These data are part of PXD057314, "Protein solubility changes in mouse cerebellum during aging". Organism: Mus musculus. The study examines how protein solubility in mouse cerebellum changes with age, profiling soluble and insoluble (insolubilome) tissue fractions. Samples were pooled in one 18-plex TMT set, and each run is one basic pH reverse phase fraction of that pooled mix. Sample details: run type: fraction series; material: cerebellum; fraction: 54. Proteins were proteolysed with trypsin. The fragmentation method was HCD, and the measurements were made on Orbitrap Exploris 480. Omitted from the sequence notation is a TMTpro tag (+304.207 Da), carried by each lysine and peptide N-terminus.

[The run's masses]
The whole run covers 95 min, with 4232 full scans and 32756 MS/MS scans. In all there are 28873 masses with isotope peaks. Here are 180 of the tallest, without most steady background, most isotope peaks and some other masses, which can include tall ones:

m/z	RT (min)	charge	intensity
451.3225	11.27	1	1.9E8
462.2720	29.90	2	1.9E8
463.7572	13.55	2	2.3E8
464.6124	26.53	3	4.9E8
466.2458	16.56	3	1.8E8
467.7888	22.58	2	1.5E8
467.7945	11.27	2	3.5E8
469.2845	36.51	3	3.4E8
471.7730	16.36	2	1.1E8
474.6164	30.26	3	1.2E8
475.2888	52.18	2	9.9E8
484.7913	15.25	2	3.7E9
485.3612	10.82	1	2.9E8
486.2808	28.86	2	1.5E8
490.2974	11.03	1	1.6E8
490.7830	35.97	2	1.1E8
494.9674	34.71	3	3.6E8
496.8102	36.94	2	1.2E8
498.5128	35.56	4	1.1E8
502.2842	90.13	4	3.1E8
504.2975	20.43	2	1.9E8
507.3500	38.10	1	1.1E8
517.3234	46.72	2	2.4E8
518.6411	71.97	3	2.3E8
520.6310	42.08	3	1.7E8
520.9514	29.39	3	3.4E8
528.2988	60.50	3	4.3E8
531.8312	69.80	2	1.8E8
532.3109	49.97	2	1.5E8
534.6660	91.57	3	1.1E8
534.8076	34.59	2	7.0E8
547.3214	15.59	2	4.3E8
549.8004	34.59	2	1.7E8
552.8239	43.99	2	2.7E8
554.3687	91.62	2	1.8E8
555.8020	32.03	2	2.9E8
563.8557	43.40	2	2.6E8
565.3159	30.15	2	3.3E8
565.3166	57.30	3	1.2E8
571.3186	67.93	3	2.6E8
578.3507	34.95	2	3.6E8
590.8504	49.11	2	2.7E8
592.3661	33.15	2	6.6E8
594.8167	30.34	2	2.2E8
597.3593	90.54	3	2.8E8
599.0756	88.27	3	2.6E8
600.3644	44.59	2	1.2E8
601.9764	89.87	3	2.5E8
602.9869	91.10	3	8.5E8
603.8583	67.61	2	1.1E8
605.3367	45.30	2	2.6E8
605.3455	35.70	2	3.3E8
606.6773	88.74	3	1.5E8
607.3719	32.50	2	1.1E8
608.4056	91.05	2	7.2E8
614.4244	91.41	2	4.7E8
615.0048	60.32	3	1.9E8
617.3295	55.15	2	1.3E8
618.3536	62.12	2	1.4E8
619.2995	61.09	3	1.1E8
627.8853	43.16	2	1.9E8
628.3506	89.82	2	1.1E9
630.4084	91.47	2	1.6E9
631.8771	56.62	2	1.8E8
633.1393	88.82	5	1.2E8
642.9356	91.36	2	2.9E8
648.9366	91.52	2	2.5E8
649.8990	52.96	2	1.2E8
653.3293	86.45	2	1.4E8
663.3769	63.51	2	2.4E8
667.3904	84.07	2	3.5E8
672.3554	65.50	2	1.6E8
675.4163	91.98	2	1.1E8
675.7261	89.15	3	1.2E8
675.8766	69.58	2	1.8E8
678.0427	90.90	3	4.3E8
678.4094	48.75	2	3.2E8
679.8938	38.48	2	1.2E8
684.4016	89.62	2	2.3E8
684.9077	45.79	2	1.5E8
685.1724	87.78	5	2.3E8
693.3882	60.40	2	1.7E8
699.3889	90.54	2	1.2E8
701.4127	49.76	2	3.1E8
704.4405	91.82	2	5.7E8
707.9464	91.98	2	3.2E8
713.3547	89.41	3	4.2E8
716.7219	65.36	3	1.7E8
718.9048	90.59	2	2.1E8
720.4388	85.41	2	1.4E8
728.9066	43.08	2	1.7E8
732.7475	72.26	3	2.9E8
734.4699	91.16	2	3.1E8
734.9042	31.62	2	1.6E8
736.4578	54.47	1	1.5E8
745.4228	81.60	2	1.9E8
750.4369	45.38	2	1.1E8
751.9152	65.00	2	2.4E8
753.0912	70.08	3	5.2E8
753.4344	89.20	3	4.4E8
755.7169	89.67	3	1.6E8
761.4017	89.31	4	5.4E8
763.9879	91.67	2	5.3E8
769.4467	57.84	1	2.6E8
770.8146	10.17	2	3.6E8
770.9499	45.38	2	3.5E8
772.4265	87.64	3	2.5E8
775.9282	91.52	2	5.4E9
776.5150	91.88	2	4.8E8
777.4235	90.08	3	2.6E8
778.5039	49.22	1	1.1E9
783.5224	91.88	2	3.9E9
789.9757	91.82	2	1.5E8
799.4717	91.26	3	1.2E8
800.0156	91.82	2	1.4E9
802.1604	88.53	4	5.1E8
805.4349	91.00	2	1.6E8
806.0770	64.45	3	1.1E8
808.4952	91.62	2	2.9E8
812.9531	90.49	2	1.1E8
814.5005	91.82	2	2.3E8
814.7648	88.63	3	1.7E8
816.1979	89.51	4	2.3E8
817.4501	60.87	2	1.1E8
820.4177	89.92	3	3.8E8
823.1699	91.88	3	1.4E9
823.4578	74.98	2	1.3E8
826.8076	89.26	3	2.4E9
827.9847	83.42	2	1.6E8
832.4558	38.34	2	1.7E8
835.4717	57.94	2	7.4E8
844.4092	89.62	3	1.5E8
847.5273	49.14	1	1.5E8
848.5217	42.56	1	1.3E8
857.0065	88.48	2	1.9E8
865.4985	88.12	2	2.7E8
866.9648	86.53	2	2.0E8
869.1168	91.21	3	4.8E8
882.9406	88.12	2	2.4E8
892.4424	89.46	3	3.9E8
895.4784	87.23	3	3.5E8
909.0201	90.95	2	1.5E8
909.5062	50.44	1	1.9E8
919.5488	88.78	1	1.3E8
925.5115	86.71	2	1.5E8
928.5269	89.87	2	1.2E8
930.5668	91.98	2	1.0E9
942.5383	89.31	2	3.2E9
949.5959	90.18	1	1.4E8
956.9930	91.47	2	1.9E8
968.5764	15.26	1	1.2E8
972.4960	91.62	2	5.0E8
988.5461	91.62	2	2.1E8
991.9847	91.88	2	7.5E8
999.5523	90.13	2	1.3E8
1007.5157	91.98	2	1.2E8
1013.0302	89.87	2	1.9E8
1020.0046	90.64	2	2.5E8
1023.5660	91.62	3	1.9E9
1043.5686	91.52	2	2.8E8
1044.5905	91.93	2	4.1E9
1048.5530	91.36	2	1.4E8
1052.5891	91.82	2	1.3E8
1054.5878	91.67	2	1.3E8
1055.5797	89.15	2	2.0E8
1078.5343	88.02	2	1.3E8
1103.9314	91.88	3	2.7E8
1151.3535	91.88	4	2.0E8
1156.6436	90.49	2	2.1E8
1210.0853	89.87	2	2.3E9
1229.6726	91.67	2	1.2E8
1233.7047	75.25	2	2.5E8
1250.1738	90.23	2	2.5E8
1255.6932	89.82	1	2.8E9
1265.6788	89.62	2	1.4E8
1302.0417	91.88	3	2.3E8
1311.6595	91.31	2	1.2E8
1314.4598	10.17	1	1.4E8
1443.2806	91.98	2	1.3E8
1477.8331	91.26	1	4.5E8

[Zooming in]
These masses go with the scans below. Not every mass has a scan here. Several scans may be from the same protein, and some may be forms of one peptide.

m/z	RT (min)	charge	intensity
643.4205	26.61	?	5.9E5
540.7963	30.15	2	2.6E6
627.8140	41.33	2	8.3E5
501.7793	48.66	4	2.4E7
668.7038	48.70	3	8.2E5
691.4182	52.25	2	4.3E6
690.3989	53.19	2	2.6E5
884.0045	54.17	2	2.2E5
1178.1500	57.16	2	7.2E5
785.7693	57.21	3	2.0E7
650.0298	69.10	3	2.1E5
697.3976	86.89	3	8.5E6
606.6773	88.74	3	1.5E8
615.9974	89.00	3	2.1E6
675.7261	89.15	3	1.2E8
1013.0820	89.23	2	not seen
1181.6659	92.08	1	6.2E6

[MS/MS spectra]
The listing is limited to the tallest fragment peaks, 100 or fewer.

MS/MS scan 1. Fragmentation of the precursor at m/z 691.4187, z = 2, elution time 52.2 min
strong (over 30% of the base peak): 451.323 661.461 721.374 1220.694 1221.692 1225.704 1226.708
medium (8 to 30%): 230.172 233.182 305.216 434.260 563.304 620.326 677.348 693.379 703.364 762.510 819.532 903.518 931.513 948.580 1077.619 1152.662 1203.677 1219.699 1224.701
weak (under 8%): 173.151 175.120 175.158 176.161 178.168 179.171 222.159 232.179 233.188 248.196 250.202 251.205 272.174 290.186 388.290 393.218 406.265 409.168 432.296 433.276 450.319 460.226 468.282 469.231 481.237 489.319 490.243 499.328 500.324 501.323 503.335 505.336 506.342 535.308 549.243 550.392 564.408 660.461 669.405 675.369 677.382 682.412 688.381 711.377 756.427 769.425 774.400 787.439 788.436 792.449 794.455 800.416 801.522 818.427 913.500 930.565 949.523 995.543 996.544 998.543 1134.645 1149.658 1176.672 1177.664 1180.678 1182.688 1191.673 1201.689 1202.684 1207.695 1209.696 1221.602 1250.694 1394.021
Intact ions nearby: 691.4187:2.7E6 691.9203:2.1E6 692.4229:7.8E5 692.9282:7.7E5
Fragment ions: 451.323 -> y1 | 564.408 -> y2 | 661.461 -> y3 | 762.510 -> y4 | 819.532 -> y5 | 948.580 -> y6 | 434.260 -> b1 | 563.304 -> b2 | 620.326 -> b3 | 721.374 -> b4 | 818.427 -> b5 | 931.513 -> b6 | 801.522 -> y5-H2O | 930.565 -> y6-H2O | 703.364 -> b4-H2O | 800.416 -> b5-H2O | 913.500 -> b6-H2O | 406.265 -> a1 | 535.308 -> a2 | 693.379 -> a4 | 903.518 -> a6 | 682.412 -> precursor-H2O^2 | 305.216 -> whole tag
Peptide: EEGTPLK
Probability correct: 99%
Other contenders: n/a
Source protein: Polyhomeotic-like protein 2 (Phc2, Q9QWH1)

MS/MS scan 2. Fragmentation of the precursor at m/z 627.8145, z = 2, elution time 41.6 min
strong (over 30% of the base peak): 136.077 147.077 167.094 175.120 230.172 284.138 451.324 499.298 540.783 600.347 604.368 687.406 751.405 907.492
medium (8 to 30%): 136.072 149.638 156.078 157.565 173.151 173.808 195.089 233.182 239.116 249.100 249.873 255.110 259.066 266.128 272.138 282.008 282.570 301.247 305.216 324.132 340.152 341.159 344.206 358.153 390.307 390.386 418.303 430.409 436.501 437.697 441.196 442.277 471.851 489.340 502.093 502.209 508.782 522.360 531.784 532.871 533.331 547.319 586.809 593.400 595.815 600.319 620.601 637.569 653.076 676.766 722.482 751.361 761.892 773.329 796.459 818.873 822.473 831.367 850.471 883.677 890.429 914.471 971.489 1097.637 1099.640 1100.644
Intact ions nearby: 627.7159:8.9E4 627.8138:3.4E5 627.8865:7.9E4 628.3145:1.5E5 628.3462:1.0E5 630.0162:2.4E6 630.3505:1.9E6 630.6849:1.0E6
Fragment ions: 147.077 -> y1 | 284.138 -> y2 | 341.159 -> y3 | 418.303 -> b1 | 489.340 -> b2 | 604.368 -> b3 | 751.405 -> b4 | 914.471 -> b5 | 971.489 -> b6 | 266.128 -> y2-H2O | 324.132 -> y3-NH3 | 773.329 -> y7-CH4SO | 687.406 -> b4-CH4SO | 850.471 -> b5-CH4SO | 907.492 -> b6-CH4SO | 390.307 -> a1 | 595.815 -> precursor-CH4SO^2 | 358.153 -> int. YGH | 136.077 -> imm. Y | 305.216 -> whole tag
Peptide: LADM(ox)YGHQ
Probability correct: 99%
Other contenders: n/a
Source protein: Cadherin-15 (Cdh15, P33146)

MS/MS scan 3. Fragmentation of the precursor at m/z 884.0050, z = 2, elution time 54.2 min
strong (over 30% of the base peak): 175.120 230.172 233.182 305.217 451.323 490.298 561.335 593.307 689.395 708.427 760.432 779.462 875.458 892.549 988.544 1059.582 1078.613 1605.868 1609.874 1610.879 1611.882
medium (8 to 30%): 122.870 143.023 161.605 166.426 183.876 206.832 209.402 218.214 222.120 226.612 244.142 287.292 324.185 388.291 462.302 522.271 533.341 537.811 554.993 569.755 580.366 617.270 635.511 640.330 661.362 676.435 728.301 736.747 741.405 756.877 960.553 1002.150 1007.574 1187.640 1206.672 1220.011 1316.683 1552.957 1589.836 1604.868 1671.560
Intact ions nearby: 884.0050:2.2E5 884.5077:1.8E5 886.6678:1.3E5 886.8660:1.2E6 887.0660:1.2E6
Fragment ions: 451.323 -> y1 | 580.366 -> y2 | 708.427 -> y3 | 779.462 -> y4 | 892.549 -> y5 | 1007.574 -> y6 | 1078.613 -> y7 | 1206.672 -> y8 | 490.298 -> b2 | 561.335 -> b3 | 689.395 -> b4 | 760.432 -> b5 | 875.458 -> b6 | 988.544 -> b7 | 1059.582 -> b8 | 1187.640 -> b9 | 1316.683 -> b10 | 462.302 -> a2 | 533.341 -> a3 | 960.553 -> a7 | 305.217 -> whole tag
Peptide: GQAQADLAQEK
Probability correct: 99%
Other contenders: n/a
Source protein: Nuclear mitotic apparatus protein 1 (Numa1, E9Q7G0)

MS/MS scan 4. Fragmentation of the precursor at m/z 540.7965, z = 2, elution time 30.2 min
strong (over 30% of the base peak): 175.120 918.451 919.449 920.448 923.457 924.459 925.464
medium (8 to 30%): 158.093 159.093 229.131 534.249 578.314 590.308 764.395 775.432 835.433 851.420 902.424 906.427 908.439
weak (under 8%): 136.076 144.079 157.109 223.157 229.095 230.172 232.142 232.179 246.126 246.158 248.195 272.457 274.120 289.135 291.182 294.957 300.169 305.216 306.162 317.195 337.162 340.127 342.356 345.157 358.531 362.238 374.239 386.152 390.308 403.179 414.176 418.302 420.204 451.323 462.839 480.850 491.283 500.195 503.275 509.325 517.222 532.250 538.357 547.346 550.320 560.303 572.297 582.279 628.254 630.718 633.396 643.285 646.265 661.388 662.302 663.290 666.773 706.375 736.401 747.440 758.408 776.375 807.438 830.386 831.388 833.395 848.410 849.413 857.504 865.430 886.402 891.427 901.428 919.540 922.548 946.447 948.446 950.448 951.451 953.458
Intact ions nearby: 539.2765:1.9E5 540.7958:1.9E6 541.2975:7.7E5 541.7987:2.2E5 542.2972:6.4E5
Fragment ions: 175.120 -> y1 | 246.158 -> y2 | 317.195 -> y3 | 503.275 -> y4 | 590.308 -> y5 | 362.238 -> b1 | 491.283 -> b2 | 578.314 -> b3 | 764.395 -> b4 | 835.433 -> b5 | 157.109 -> y1-H2O | 158.093 -> y1-NH3 | 229.131 -> y2-NH3 | 300.169 -> y3-NH3 | 572.297 -> y5-H2O | 560.303 -> b3-H2O | 550.320 -> a3 | 736.401 -> a4 | 807.438 -> a5 | 345.157 -> int. SWA | 159.093 -> imm. W | 305.216 -> whole tag
Peptide: GESWAAR
Probability correct: 99%
Other contenders: n/a
Source protein: Probable palmitoyltransferase ZDHHC24 (Zdhhc24, Q6IR37)

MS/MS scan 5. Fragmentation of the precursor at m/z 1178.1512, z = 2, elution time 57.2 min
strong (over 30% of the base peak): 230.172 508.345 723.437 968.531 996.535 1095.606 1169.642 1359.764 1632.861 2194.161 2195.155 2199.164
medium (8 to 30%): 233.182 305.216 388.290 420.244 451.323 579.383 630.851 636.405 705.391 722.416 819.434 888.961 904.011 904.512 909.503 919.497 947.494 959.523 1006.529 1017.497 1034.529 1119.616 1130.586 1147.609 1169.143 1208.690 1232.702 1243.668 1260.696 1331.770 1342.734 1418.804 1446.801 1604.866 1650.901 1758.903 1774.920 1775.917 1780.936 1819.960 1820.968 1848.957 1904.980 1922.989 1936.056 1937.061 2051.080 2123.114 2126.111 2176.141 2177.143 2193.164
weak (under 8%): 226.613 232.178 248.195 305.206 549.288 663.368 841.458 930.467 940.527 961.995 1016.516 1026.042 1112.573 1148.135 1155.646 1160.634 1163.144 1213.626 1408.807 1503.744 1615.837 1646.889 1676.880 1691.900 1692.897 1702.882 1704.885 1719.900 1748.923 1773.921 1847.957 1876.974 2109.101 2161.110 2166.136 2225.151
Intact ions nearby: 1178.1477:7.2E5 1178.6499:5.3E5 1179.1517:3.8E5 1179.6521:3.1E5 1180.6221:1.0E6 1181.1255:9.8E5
Fragment ions: 451.323 -> y1 | 508.345 -> y2 | 579.383 -> y3 | 636.405 -> y4 | 723.437 -> y5 | 909.503 -> y7 | 996.535 -> y8 | 1095.606 -> y9 | 1208.690 -> y10 | 1408.807 -> y12 | 1650.901 -> y14 | 904.011 -> y15^2 | 1936.056 -> y16 | 968.531 -> y16^2 | 420.244 -> b1 | 549.288 -> b2 | 705.391 -> b3 | 819.434 -> b4 | 947.494 -> b5 | 1034.529 -> b6 | 1147.609 -> b7 | 1260.696 -> b8 | 630.851 -> b8^2 | 1359.764 -> b9 | 1446.801 -> b10 | 1632.861 -> b12 | 1719.900 -> b13 | 888.961 -> b14^2 | 1847.957 -> b15 | 1904.980 -> b16 | 959.523 -> y16-H2O^2 | 930.467 -> b5-NH3 | 1016.516 -> b6-H2O | 1017.497 -> b6-NH3 | 1130.586 -> b7-NH3 | 1243.668 -> b8-NH3 | 1342.734 -> b9-NH3 | 1615.837 -> b12-NH3 | 1702.882 -> b13-NH3 | 1758.903 -> b14-H2O | 919.497 -> a5 | 1006.529 -> a6 | 1119.616 -> a7 | 1232.702 -> a8 | 1331.770 -> a9 | 1418.804 -> a10 | 1604.866 -> a12 | 1691.900 -> a13 | 1819.960 -> a15 | 1876.974 -> a16 | 1169.143 -> precursor-H2O^2 | 1169.642 -> precursor-NH3^2 | 305.216 -> whole tag | 904.512 -> y15^2 M+1 | 1692.897 -> a13 M+1 | 1820.968 -> a15 M+1 | 1848.957 -> b15 M+1 | 1937.061 -> y16 M+1
Peptide: DERNQSIIVSGESGAGK
Probability correct: 99%
Other contenders: n/a
Source protein: Unconventional myosin-Va (Myo5a, Q99104)

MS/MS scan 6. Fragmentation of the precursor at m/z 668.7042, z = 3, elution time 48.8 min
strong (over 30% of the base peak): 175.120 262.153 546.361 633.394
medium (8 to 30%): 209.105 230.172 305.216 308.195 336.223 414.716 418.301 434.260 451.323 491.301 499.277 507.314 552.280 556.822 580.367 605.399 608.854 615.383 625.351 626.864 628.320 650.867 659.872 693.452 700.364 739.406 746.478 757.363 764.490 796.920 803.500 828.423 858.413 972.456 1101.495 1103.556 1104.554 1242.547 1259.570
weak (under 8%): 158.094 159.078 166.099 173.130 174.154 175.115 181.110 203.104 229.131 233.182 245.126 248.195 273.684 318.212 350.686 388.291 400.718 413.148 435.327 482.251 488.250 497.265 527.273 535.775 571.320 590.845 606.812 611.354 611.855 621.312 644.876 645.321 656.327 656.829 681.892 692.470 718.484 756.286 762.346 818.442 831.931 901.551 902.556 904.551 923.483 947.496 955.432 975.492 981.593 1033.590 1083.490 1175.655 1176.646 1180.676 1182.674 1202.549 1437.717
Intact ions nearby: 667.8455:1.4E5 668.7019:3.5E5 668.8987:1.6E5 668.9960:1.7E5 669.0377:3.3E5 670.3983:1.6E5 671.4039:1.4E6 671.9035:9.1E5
Fragment ions: 451.323 -> y1 | 580.367 -> y2 | 693.452 -> y3 | 764.490 -> y4 | 901.551 -> y5 | 434.260 -> b1 | 571.320 -> b2 | 700.364 -> b3 | 350.686 -> b3^2 | 828.423 -> b4 | 414.716 -> b4^2 | 975.492 -> b5 | 488.250 -> b5^2 | 1103.556 -> b6 | 552.280 -> b6^2 | 656.327 -> b8^2 | 746.478 -> y4-H2O | 947.496 -> a5 | 305.216 -> whole tag | 656.829 -> b8^2 M+1 | 902.556 -> y5 M+1 | 1104.554 -> b6 M+1
Peptide: EHEQFQHAIEK
Probability correct: 99%
Other contenders: n/a
Source protein: Triple functional domain protein (Trio, Q0KL02)

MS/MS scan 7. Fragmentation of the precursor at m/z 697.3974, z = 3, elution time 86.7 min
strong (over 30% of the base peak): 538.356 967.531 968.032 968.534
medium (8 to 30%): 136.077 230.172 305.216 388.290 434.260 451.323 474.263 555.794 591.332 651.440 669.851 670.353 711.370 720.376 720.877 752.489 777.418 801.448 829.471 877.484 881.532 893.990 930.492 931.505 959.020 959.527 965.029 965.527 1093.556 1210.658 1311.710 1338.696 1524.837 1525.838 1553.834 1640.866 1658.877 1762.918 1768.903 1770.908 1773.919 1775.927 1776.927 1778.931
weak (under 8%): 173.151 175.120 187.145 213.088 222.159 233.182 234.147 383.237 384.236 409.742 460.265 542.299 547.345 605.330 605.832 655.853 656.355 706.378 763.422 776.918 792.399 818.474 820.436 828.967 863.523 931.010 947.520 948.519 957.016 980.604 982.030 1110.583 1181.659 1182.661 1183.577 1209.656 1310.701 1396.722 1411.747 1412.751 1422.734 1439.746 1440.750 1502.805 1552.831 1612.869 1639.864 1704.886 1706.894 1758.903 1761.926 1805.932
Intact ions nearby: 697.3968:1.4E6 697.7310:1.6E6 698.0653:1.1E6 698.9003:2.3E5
Fragment ions: 451.323 -> y1 | 538.356 -> y2 | 651.440 -> y3 | 752.489 -> y4 | 881.532 -> y5 | 980.604 -> y6 | 828.967 -> y11^2 | 434.260 -> b1 | 547.345 -> b2 | 818.474 -> b4 | 409.742 -> b4^2 | 947.520 -> b5 | 474.263 -> b5^2 | 1110.583 -> b6 | 555.794 -> b6^2 | 1209.656 -> b7 | 605.330 -> b7^2 | 1338.696 -> b8 | 669.851 -> b8^2 | 1439.746 -> b9 | 720.376 -> b9^2 | 1552.831 -> b10 | 776.918 -> b10^2 | 1639.864 -> b11 | 820.436 -> b11^2 | 863.523 -> y5-H2O | 1525.838 -> y10-H2O | 763.422 -> y10-H2O^2 | 801.448 -> b4-NH3 | 930.492 -> b5-NH3 | 1093.556 -> b6-NH3 | 711.370 -> b9-H2O^2 | 1181.659 -> a7 | 1310.701 -> a8 | 1411.747 -> a9 | 1524.837 -> a10 | 136.077 -> imm. Y | 305.216 -> whole tag | 605.832 -> b7^2 M+1 | 670.353 -> b8^2 M+1 | 720.877 -> b9^2 M+1 | 777.418 -> b10^2 M+1 | 829.471 -> y11^2 M+1 | 948.519 -> b5 M+1 | 1182.661 -> a7 M+1 | 1311.710 -> a8 M+1 | 1412.751 -> a9 M+1 | 1440.750 -> b9 M+1 | 1640.866 -> b11 M+1
Peptide: EIRDEYVETLSK
Probability correct: 99%
Other contenders: n/a
Source protein: Vacuolar protein sorting-associated protein 52 homolog (Vps52, Q8C754)

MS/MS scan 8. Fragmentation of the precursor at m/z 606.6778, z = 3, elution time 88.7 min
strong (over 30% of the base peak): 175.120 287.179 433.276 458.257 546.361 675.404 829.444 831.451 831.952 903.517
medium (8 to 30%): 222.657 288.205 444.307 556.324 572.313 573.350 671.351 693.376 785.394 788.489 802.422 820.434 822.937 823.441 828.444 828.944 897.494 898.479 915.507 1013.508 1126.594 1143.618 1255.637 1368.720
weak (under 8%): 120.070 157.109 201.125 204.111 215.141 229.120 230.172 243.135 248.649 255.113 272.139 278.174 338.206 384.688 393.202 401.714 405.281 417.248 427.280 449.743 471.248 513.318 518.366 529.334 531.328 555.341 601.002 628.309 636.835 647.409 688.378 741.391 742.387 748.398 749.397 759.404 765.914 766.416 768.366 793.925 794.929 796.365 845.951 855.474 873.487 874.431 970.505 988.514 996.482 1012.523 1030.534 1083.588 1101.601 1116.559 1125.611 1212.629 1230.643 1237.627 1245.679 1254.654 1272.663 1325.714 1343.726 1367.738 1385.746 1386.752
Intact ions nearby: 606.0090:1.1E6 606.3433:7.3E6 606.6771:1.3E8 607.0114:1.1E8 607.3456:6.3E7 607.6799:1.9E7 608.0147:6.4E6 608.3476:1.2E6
Fragment ions: 175.120 -> y1 | 288.205 -> y2 | 444.307 -> y3 | 222.657 -> y3^2 | 573.350 -> y4 | 287.179 -> y4^2 | 688.378 -> y5 | 802.422 -> y6 | 401.714 -> y6^2 | 915.507 -> y7 | 458.257 -> y7^2 | 1030.534 -> y8 | 1143.618 -> y9 | 572.313 -> y9^2 | 1272.663 -> y10 | 636.835 -> y10^2 | 1385.746 -> y11 | 693.376 -> y11^2 | 433.276 -> b1 | 546.361 -> b2 | 675.404 -> b3 | 788.489 -> b4 | 903.517 -> b5 | 1245.679 -> b8 | 765.914 -> b10^2 | 157.109 -> y1-H2O | 427.280 -> y3-NH3 | 555.341 -> y4-H2O | 556.324 -> y4-NH3 | 278.174 -> y4-H2O^2 | 671.351 -> y5-NH3 | 785.394 -> y6-NH3 | 393.202 -> y6-NH3^2 | 897.494 -> y7-H2O | 898.479 -> y7-NH3 | 449.743 -> y7-NH3^2 | 1012.523 -> y8-H2O | 1013.508 -> y8-NH3 | 1125.611 -> y9-H2O | 1126.594 -> y9-NH3 | 1254.654 -> y10-H2O | 1255.637 -> y10-NH3 | 1367.738 -> y11-H2O | 1368.720 -> y11-NH3 | 529.334 -> b2-NH3 | 405.281 -> a1 | 518.366 -> a2 | 647.409 -> a3 | 601.002 -> precursor-NH3^3 | 201.125 -> int. LD-CO | 215.141 -> int. LE-CO | 229.120 -> int. LD | 243.135 -> int. LE | 471.248 -> int. LELD | 766.416 -> b10^2 M+1 | 1386.752 -> y11 M+1
Peptide: QLELDLNDERLR
Probability correct: 99%
Other contenders: n/a
Source protein: Unconventional myosin-Va (Myo5a, Q99104)

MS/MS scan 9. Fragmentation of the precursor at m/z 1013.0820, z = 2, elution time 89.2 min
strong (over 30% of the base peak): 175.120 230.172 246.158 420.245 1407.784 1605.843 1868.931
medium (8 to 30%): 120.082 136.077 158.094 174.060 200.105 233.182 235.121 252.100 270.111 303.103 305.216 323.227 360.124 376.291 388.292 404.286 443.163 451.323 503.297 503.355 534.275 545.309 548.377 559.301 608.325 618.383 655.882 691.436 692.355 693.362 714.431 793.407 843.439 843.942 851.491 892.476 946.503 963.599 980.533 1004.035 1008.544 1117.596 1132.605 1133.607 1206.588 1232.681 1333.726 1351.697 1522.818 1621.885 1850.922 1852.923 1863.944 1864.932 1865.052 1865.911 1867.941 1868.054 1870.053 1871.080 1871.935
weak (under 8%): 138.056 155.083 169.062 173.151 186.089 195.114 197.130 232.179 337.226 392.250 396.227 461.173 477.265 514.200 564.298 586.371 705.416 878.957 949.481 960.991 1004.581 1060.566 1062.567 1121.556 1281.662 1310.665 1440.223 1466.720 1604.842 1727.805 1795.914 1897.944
Fragment ions: 175.120 -> y1 | 963.599 -> y5 | 1407.784 -> y9 | 1522.818 -> y10 | 1621.885 -> y11 | 404.286 -> b1 | 503.355 -> b2 | 618.383 -> b3 | 705.416 -> b4 | 1062.567 -> b7 | 158.094 -> y1-NH3 | 376.291 -> a1 | 1004.581 -> precursor-NH3^2 | 305.216 -> whole tag
Peptide: VVDSIEDEVQKR
Probability correct: 99%
Other contenders: n/a
Source protein: Phenylalanine--tRNA ligase alpha subunit (Farsa, Q8C0C7)

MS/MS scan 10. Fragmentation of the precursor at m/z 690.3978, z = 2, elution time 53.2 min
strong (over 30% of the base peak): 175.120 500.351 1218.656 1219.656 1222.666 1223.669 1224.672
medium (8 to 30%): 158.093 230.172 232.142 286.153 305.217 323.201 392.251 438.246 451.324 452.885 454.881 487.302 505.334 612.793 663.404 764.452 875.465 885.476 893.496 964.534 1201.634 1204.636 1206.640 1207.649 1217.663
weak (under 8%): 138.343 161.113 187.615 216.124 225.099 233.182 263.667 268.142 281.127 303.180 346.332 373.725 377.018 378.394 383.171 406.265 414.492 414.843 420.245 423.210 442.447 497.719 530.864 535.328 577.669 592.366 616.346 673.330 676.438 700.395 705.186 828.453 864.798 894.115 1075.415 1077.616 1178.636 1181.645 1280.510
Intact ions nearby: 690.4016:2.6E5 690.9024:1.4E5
Fragment ions: 175.120 -> y1 | 303.180 -> y2 | 487.302 -> y4 | 616.346 -> y5 | 875.465 -> y8 | 392.251 -> b1 | 505.334 -> b2 | 592.366 -> b3 | 663.404 -> b4 | 764.452 -> b5 | 893.496 -> b6 | 964.534 -> b7 | 1077.616 -> b8 | 158.093 -> y1-NH3 | 286.153 -> y2-NH3 | 305.217 -> whole tag
Peptide: SISATEAIQR
Probability correct: 99%
Other contenders: n/a
Source protein: NLR family member X1 (Nlrx1, Q3TL44)

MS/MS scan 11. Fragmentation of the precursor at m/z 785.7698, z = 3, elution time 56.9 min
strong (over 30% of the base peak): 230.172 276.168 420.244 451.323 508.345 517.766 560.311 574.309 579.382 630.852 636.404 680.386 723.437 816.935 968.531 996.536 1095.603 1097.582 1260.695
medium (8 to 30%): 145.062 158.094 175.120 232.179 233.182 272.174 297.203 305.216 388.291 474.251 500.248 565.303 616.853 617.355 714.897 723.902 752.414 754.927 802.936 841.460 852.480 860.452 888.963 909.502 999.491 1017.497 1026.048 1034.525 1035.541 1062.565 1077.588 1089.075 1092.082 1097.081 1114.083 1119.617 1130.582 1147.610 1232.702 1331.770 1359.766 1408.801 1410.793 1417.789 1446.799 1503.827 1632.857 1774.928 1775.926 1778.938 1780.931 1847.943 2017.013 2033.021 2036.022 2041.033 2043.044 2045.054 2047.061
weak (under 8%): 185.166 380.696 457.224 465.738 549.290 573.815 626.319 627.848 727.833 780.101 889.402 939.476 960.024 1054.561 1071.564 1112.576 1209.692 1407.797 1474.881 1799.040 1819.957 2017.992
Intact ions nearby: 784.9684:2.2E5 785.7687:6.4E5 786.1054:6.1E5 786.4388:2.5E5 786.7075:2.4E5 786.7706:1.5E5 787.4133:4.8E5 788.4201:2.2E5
Same neutral mass as scan 5, at another charge and at about the same time. Shared peaks include scan 5's y3, y4, y5, y7, y8, y9, y12 and y16^2.
Fragment ions: 451.323 -> y1 | 508.345 -> y2 | 579.382 -> y3 | 636.404 -> y4 | 723.437 -> y5 | 852.480 -> y6 | 909.502 -> y7 | 996.536 -> y8 | 1095.603 -> y9 | 1408.801 -> y12 | 968.531 -> y16^2 | 420.244 -> b1 | 549.290 -> b2 | 474.251 -> b5^2 | 1034.525 -> b6 | 517.766 -> b6^2 | 1147.610 -> b7 | 574.309 -> b7^2 | 1260.695 -> b8 | 630.852 -> b8^2 | 1359.766 -> b9 | 680.386 -> b9^2 | 1446.799 -> b10 | 723.902 -> b10^2 | 1503.827 -> b11 | 752.414 -> b11^2 | 1632.857 -> b12 | 816.935 -> b12^2 | 860.452 -> b13^2 | 888.963 -> b14^2 | 1847.943 -> b15 | 1077.588 -> y9-H2O | 960.024 -> y16-NH3^2 | 465.738 -> b5-NH3^2 | 1017.497 -> b6-NH3 | 1130.582 -> b7-NH3 | 565.303 -> b7-H2O^2 | 714.897 -> b10-H2O^2 | 1119.617 -> a7 | 1232.702 -> a8 | 1331.770 -> a9 | 1819.957 -> a15 | 145.062 -> int. SG | 305.216 -> whole tag
Peptide: DERNQSIIVSGESGAGK
Probability correct: 99%
Other contenders: n/a
Source protein: Unconventional myosin-Va (Myo5a, Q99104)

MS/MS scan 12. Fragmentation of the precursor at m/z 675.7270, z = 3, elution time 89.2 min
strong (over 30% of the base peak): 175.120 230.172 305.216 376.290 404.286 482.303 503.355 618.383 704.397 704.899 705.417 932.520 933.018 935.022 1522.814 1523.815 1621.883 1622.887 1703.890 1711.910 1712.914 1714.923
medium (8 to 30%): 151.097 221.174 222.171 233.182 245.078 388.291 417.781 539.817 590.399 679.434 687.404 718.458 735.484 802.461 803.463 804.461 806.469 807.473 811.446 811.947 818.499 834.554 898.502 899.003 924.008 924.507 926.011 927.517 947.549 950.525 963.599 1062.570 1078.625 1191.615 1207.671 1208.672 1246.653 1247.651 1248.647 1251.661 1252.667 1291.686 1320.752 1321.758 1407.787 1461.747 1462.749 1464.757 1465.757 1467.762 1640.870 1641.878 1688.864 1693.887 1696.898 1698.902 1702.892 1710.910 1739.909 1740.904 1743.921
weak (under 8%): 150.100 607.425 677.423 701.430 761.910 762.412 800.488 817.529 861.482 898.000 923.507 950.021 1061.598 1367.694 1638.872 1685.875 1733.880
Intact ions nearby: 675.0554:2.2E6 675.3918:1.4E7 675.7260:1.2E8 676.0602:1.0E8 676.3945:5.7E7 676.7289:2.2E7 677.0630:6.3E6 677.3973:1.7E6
The same neutral mass as scan 9, at another charge and at about the same time. Shared peaks include scan 9's b3, b4, b7, y1, y5, y9, y10 and y11.
Fragment ions: 175.120 -> y1 | 607.425 -> y2 | 735.484 -> y3 | 834.554 -> y4 | 417.781 -> y4^2 | 963.599 -> y5 | 482.303 -> y5^2 | 1078.625 -> y6 | 539.817 -> y6^2 | 1207.671 -> y7 | 1320.752 -> y8 | 1407.787 -> y9 | 704.397 -> y9^2 | 1522.814 -> y10 | 761.910 -> y10^2 | 1621.883 -> y11 | 811.446 -> y11^2 | 404.286 -> b1 | 503.355 -> b2 | 618.383 -> b3 | 705.417 -> b4 | 818.499 -> b5 | 947.549 -> b6 | 1062.570 -> b7 | 1191.615 -> b8 | 590.399 -> y2-NH3 | 718.458 -> y3-NH3 | 817.529 -> y4-NH3 | 1061.598 -> y6-NH3 | 687.404 -> b4-H2O | 800.488 -> b5-H2O | 376.290 -> a1 | 677.423 -> a4 | 305.216 -> whole tag | 704.899 -> y9^2 M+1 | 762.412 -> y10^2 M+1 | 811.947 -> y11^2 M+1 | 1208.672 -> y7 M+1 | 1321.758 -> y8 M+1 | 1523.815 -> y10 M+1 | 1622.887 -> y11 M+1
Peptide: VVDSIEDEVQKR
Probability correct: 99%
Other contenders: n/a
Source protein: Phenylalanine--tRNA ligase alpha subunit (Farsa, Q8C0C7)

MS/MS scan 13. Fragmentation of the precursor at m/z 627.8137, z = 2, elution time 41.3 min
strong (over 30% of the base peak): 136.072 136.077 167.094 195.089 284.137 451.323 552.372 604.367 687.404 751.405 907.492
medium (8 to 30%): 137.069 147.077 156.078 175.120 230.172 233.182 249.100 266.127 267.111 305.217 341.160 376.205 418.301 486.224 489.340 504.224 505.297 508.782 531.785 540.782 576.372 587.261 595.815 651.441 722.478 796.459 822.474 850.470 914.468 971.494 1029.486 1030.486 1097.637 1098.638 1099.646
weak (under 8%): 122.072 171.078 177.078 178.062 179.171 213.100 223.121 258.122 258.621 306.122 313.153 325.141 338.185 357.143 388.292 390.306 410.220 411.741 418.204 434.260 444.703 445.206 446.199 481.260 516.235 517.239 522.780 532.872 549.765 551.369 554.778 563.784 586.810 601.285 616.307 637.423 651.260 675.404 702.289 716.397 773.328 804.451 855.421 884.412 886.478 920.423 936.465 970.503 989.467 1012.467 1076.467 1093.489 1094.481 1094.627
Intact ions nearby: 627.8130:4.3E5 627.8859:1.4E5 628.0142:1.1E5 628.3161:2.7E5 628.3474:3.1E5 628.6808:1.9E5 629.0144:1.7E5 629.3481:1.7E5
The same precursor as scan 2 and at about the same time. The peaks in common include that scan's b2, b3, b4, b5, b6, y1, y2 and y3.
Fragment ions: 147.077 -> y1 | 284.137 -> y2 | 341.160 -> y3 | 504.224 -> y4 | 651.260 -> y5 | 418.301 -> b1 | 489.340 -> b2 | 604.367 -> b3 | 751.405 -> b4 | 914.468 -> b5 | 971.494 -> b6 | 554.778 -> b7^2 | 266.127 -> y2-H2O | 267.111 -> y2-NH3 | 587.261 -> y5-CH4SO | 702.289 -> y6-CH4SO | 773.328 -> y7-CH4SO | 687.404 -> b4-CH4SO | 850.470 -> b5-CH4SO | 907.492 -> b6-CH4SO | 390.306 -> a1 | 576.372 -> a3 | 886.478 -> a5 | 595.815 -> precursor-CH4SO^2 | 136.077 -> imm. Y | 305.217 -> whole tag
Peptide: LADM(ox)YGHQ
Probability correct: 99%
Other contenders: n/a
Source protein: Cadherin-15 (Cdh15, P33146)

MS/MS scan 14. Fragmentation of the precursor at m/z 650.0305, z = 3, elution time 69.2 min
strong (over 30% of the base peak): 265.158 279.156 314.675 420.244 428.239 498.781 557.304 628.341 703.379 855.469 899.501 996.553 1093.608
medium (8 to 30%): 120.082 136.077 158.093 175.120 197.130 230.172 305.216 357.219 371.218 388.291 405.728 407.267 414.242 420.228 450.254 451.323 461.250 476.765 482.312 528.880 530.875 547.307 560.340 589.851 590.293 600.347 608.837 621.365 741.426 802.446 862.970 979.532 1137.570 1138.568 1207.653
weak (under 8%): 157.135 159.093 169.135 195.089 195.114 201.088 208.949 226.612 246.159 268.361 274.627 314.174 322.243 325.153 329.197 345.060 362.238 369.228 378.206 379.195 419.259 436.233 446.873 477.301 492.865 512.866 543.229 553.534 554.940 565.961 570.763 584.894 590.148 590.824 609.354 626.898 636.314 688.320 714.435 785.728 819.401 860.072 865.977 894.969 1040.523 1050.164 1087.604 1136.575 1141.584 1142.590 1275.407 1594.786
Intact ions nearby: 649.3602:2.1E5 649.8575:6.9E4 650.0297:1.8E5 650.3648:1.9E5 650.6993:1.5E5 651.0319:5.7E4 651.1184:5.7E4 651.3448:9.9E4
Fragment ions: 175.120 -> y1 | 246.159 -> y2 | 461.250 -> y4 | 590.293 -> y5 | 703.379 -> y6 | 802.446 -> y7 | 899.501 -> y8 | 450.254 -> y8^2 | 996.553 -> y9 | 498.781 -> y9^2 | 1093.608 -> y10 | 547.307 -> y10^2 | 1207.653 -> y11 | 420.244 -> b1 | 557.304 -> b2 | 279.156 -> b2^2 | 628.341 -> b3 | 314.675 -> b3^2 | 741.426 -> b4 | 371.218 -> b4^2 | 855.469 -> b5 | 428.239 -> b5^2 | 476.765 -> b6^2 | 158.093 -> y1-NH3 | 979.532 -> y9-NH3 | 600.347 -> a3 | 169.135 -> int. PV-CO | 195.114 -> int. PP | 197.130 -> int. PV | 407.267 -> int. PPVL | 436.233 -> int. HALN | 305.216 -> whole tag
Peptide: DHALNPPPVLETNAR
Probability correct: 99%
Other contenders: n/a
Source protein: N-acetylglucosamine-1-phosphotransferase subunits alpha/beta (Gnptab, Q69ZN6)

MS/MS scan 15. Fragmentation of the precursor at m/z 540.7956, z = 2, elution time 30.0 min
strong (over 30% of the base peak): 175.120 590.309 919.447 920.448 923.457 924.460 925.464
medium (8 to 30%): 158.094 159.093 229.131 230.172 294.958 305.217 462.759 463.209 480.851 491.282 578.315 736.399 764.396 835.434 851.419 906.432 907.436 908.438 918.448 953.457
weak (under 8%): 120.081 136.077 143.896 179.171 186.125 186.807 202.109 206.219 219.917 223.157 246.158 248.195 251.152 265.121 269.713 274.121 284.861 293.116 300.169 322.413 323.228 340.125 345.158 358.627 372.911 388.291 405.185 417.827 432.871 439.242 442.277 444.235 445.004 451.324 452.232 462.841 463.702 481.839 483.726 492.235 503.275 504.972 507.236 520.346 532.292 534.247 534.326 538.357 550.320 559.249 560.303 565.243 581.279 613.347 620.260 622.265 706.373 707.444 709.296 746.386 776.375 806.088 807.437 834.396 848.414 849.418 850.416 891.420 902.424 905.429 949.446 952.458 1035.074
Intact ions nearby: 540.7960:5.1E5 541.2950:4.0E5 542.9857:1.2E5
The same precursor as scan 4 and at about the same time. Shared peaks include scan 4's b2, b3, b4, b5, y1, y2, y4 and y5.
Fragment ions: 175.120 -> y1 | 246.158 -> y2 | 503.275 -> y4 | 590.309 -> y5 | 491.282 -> b2 | 578.315 -> b3 | 764.396 -> b4 | 835.434 -> b5 | 158.094 -> y1-NH3 | 229.131 -> y2-NH3 | 300.169 -> y3-NH3 | 560.303 -> b3-H2O | 746.386 -> b4-H2O | 550.320 -> a3 | 736.399 -> a4 | 807.437 -> a5 | 345.158 -> int. SWA | 159.093 -> imm. W | 305.217 -> whole tag
Peptide: GESWAAR
Probability correct: 90%
Other contenders: n/a
Source protein: Probable palmitoyltransferase ZDHHC24 (Zdhhc24, Q6IR37)

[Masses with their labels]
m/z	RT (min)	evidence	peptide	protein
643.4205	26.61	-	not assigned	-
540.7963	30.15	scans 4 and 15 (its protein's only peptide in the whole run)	GESWAAR	Zdhhc24 (rests on one peptide)
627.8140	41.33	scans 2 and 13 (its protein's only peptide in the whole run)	LADM(ox)YGHQ	Cdh15 (rests on one peptide)
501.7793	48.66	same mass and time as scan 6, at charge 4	EHEQFQHAIEK	Trio
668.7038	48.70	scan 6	EHEQFQHAIEK	Trio
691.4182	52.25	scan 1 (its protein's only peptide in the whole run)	EEGTPLK	Phc2 (rests on one peptide)
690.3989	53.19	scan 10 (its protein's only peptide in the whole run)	SISATEAIQR	Nlrx1 (rests on one peptide)
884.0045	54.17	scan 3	GQAQADLAQEK	Numa1
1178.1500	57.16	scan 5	DERNQSIIVSGESGAGK	Myo5a
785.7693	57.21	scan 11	DERNQSIIVSGESGAGK	Myo5a
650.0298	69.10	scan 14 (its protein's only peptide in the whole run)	DHALNPPPVLETNAR	Gnptab (rests on one peptide)
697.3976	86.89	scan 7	EIRDEYVETLSK	Vps52
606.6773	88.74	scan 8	QLELDLNDERLR	Myo5a
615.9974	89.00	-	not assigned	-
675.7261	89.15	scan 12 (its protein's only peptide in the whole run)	VVDSIEDEVQKR	Farsa (rests on one peptide)
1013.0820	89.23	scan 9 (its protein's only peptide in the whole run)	VVDSIEDEVQKR	Farsa (rests on one peptide)
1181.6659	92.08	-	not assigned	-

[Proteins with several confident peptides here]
- Scans 5, 8 and 11: 2 peptides of Unconventional myosin-Va (Myo5a, Q99104). These scans cover residues 153-169 and 1066-1077 of its 1853 residues.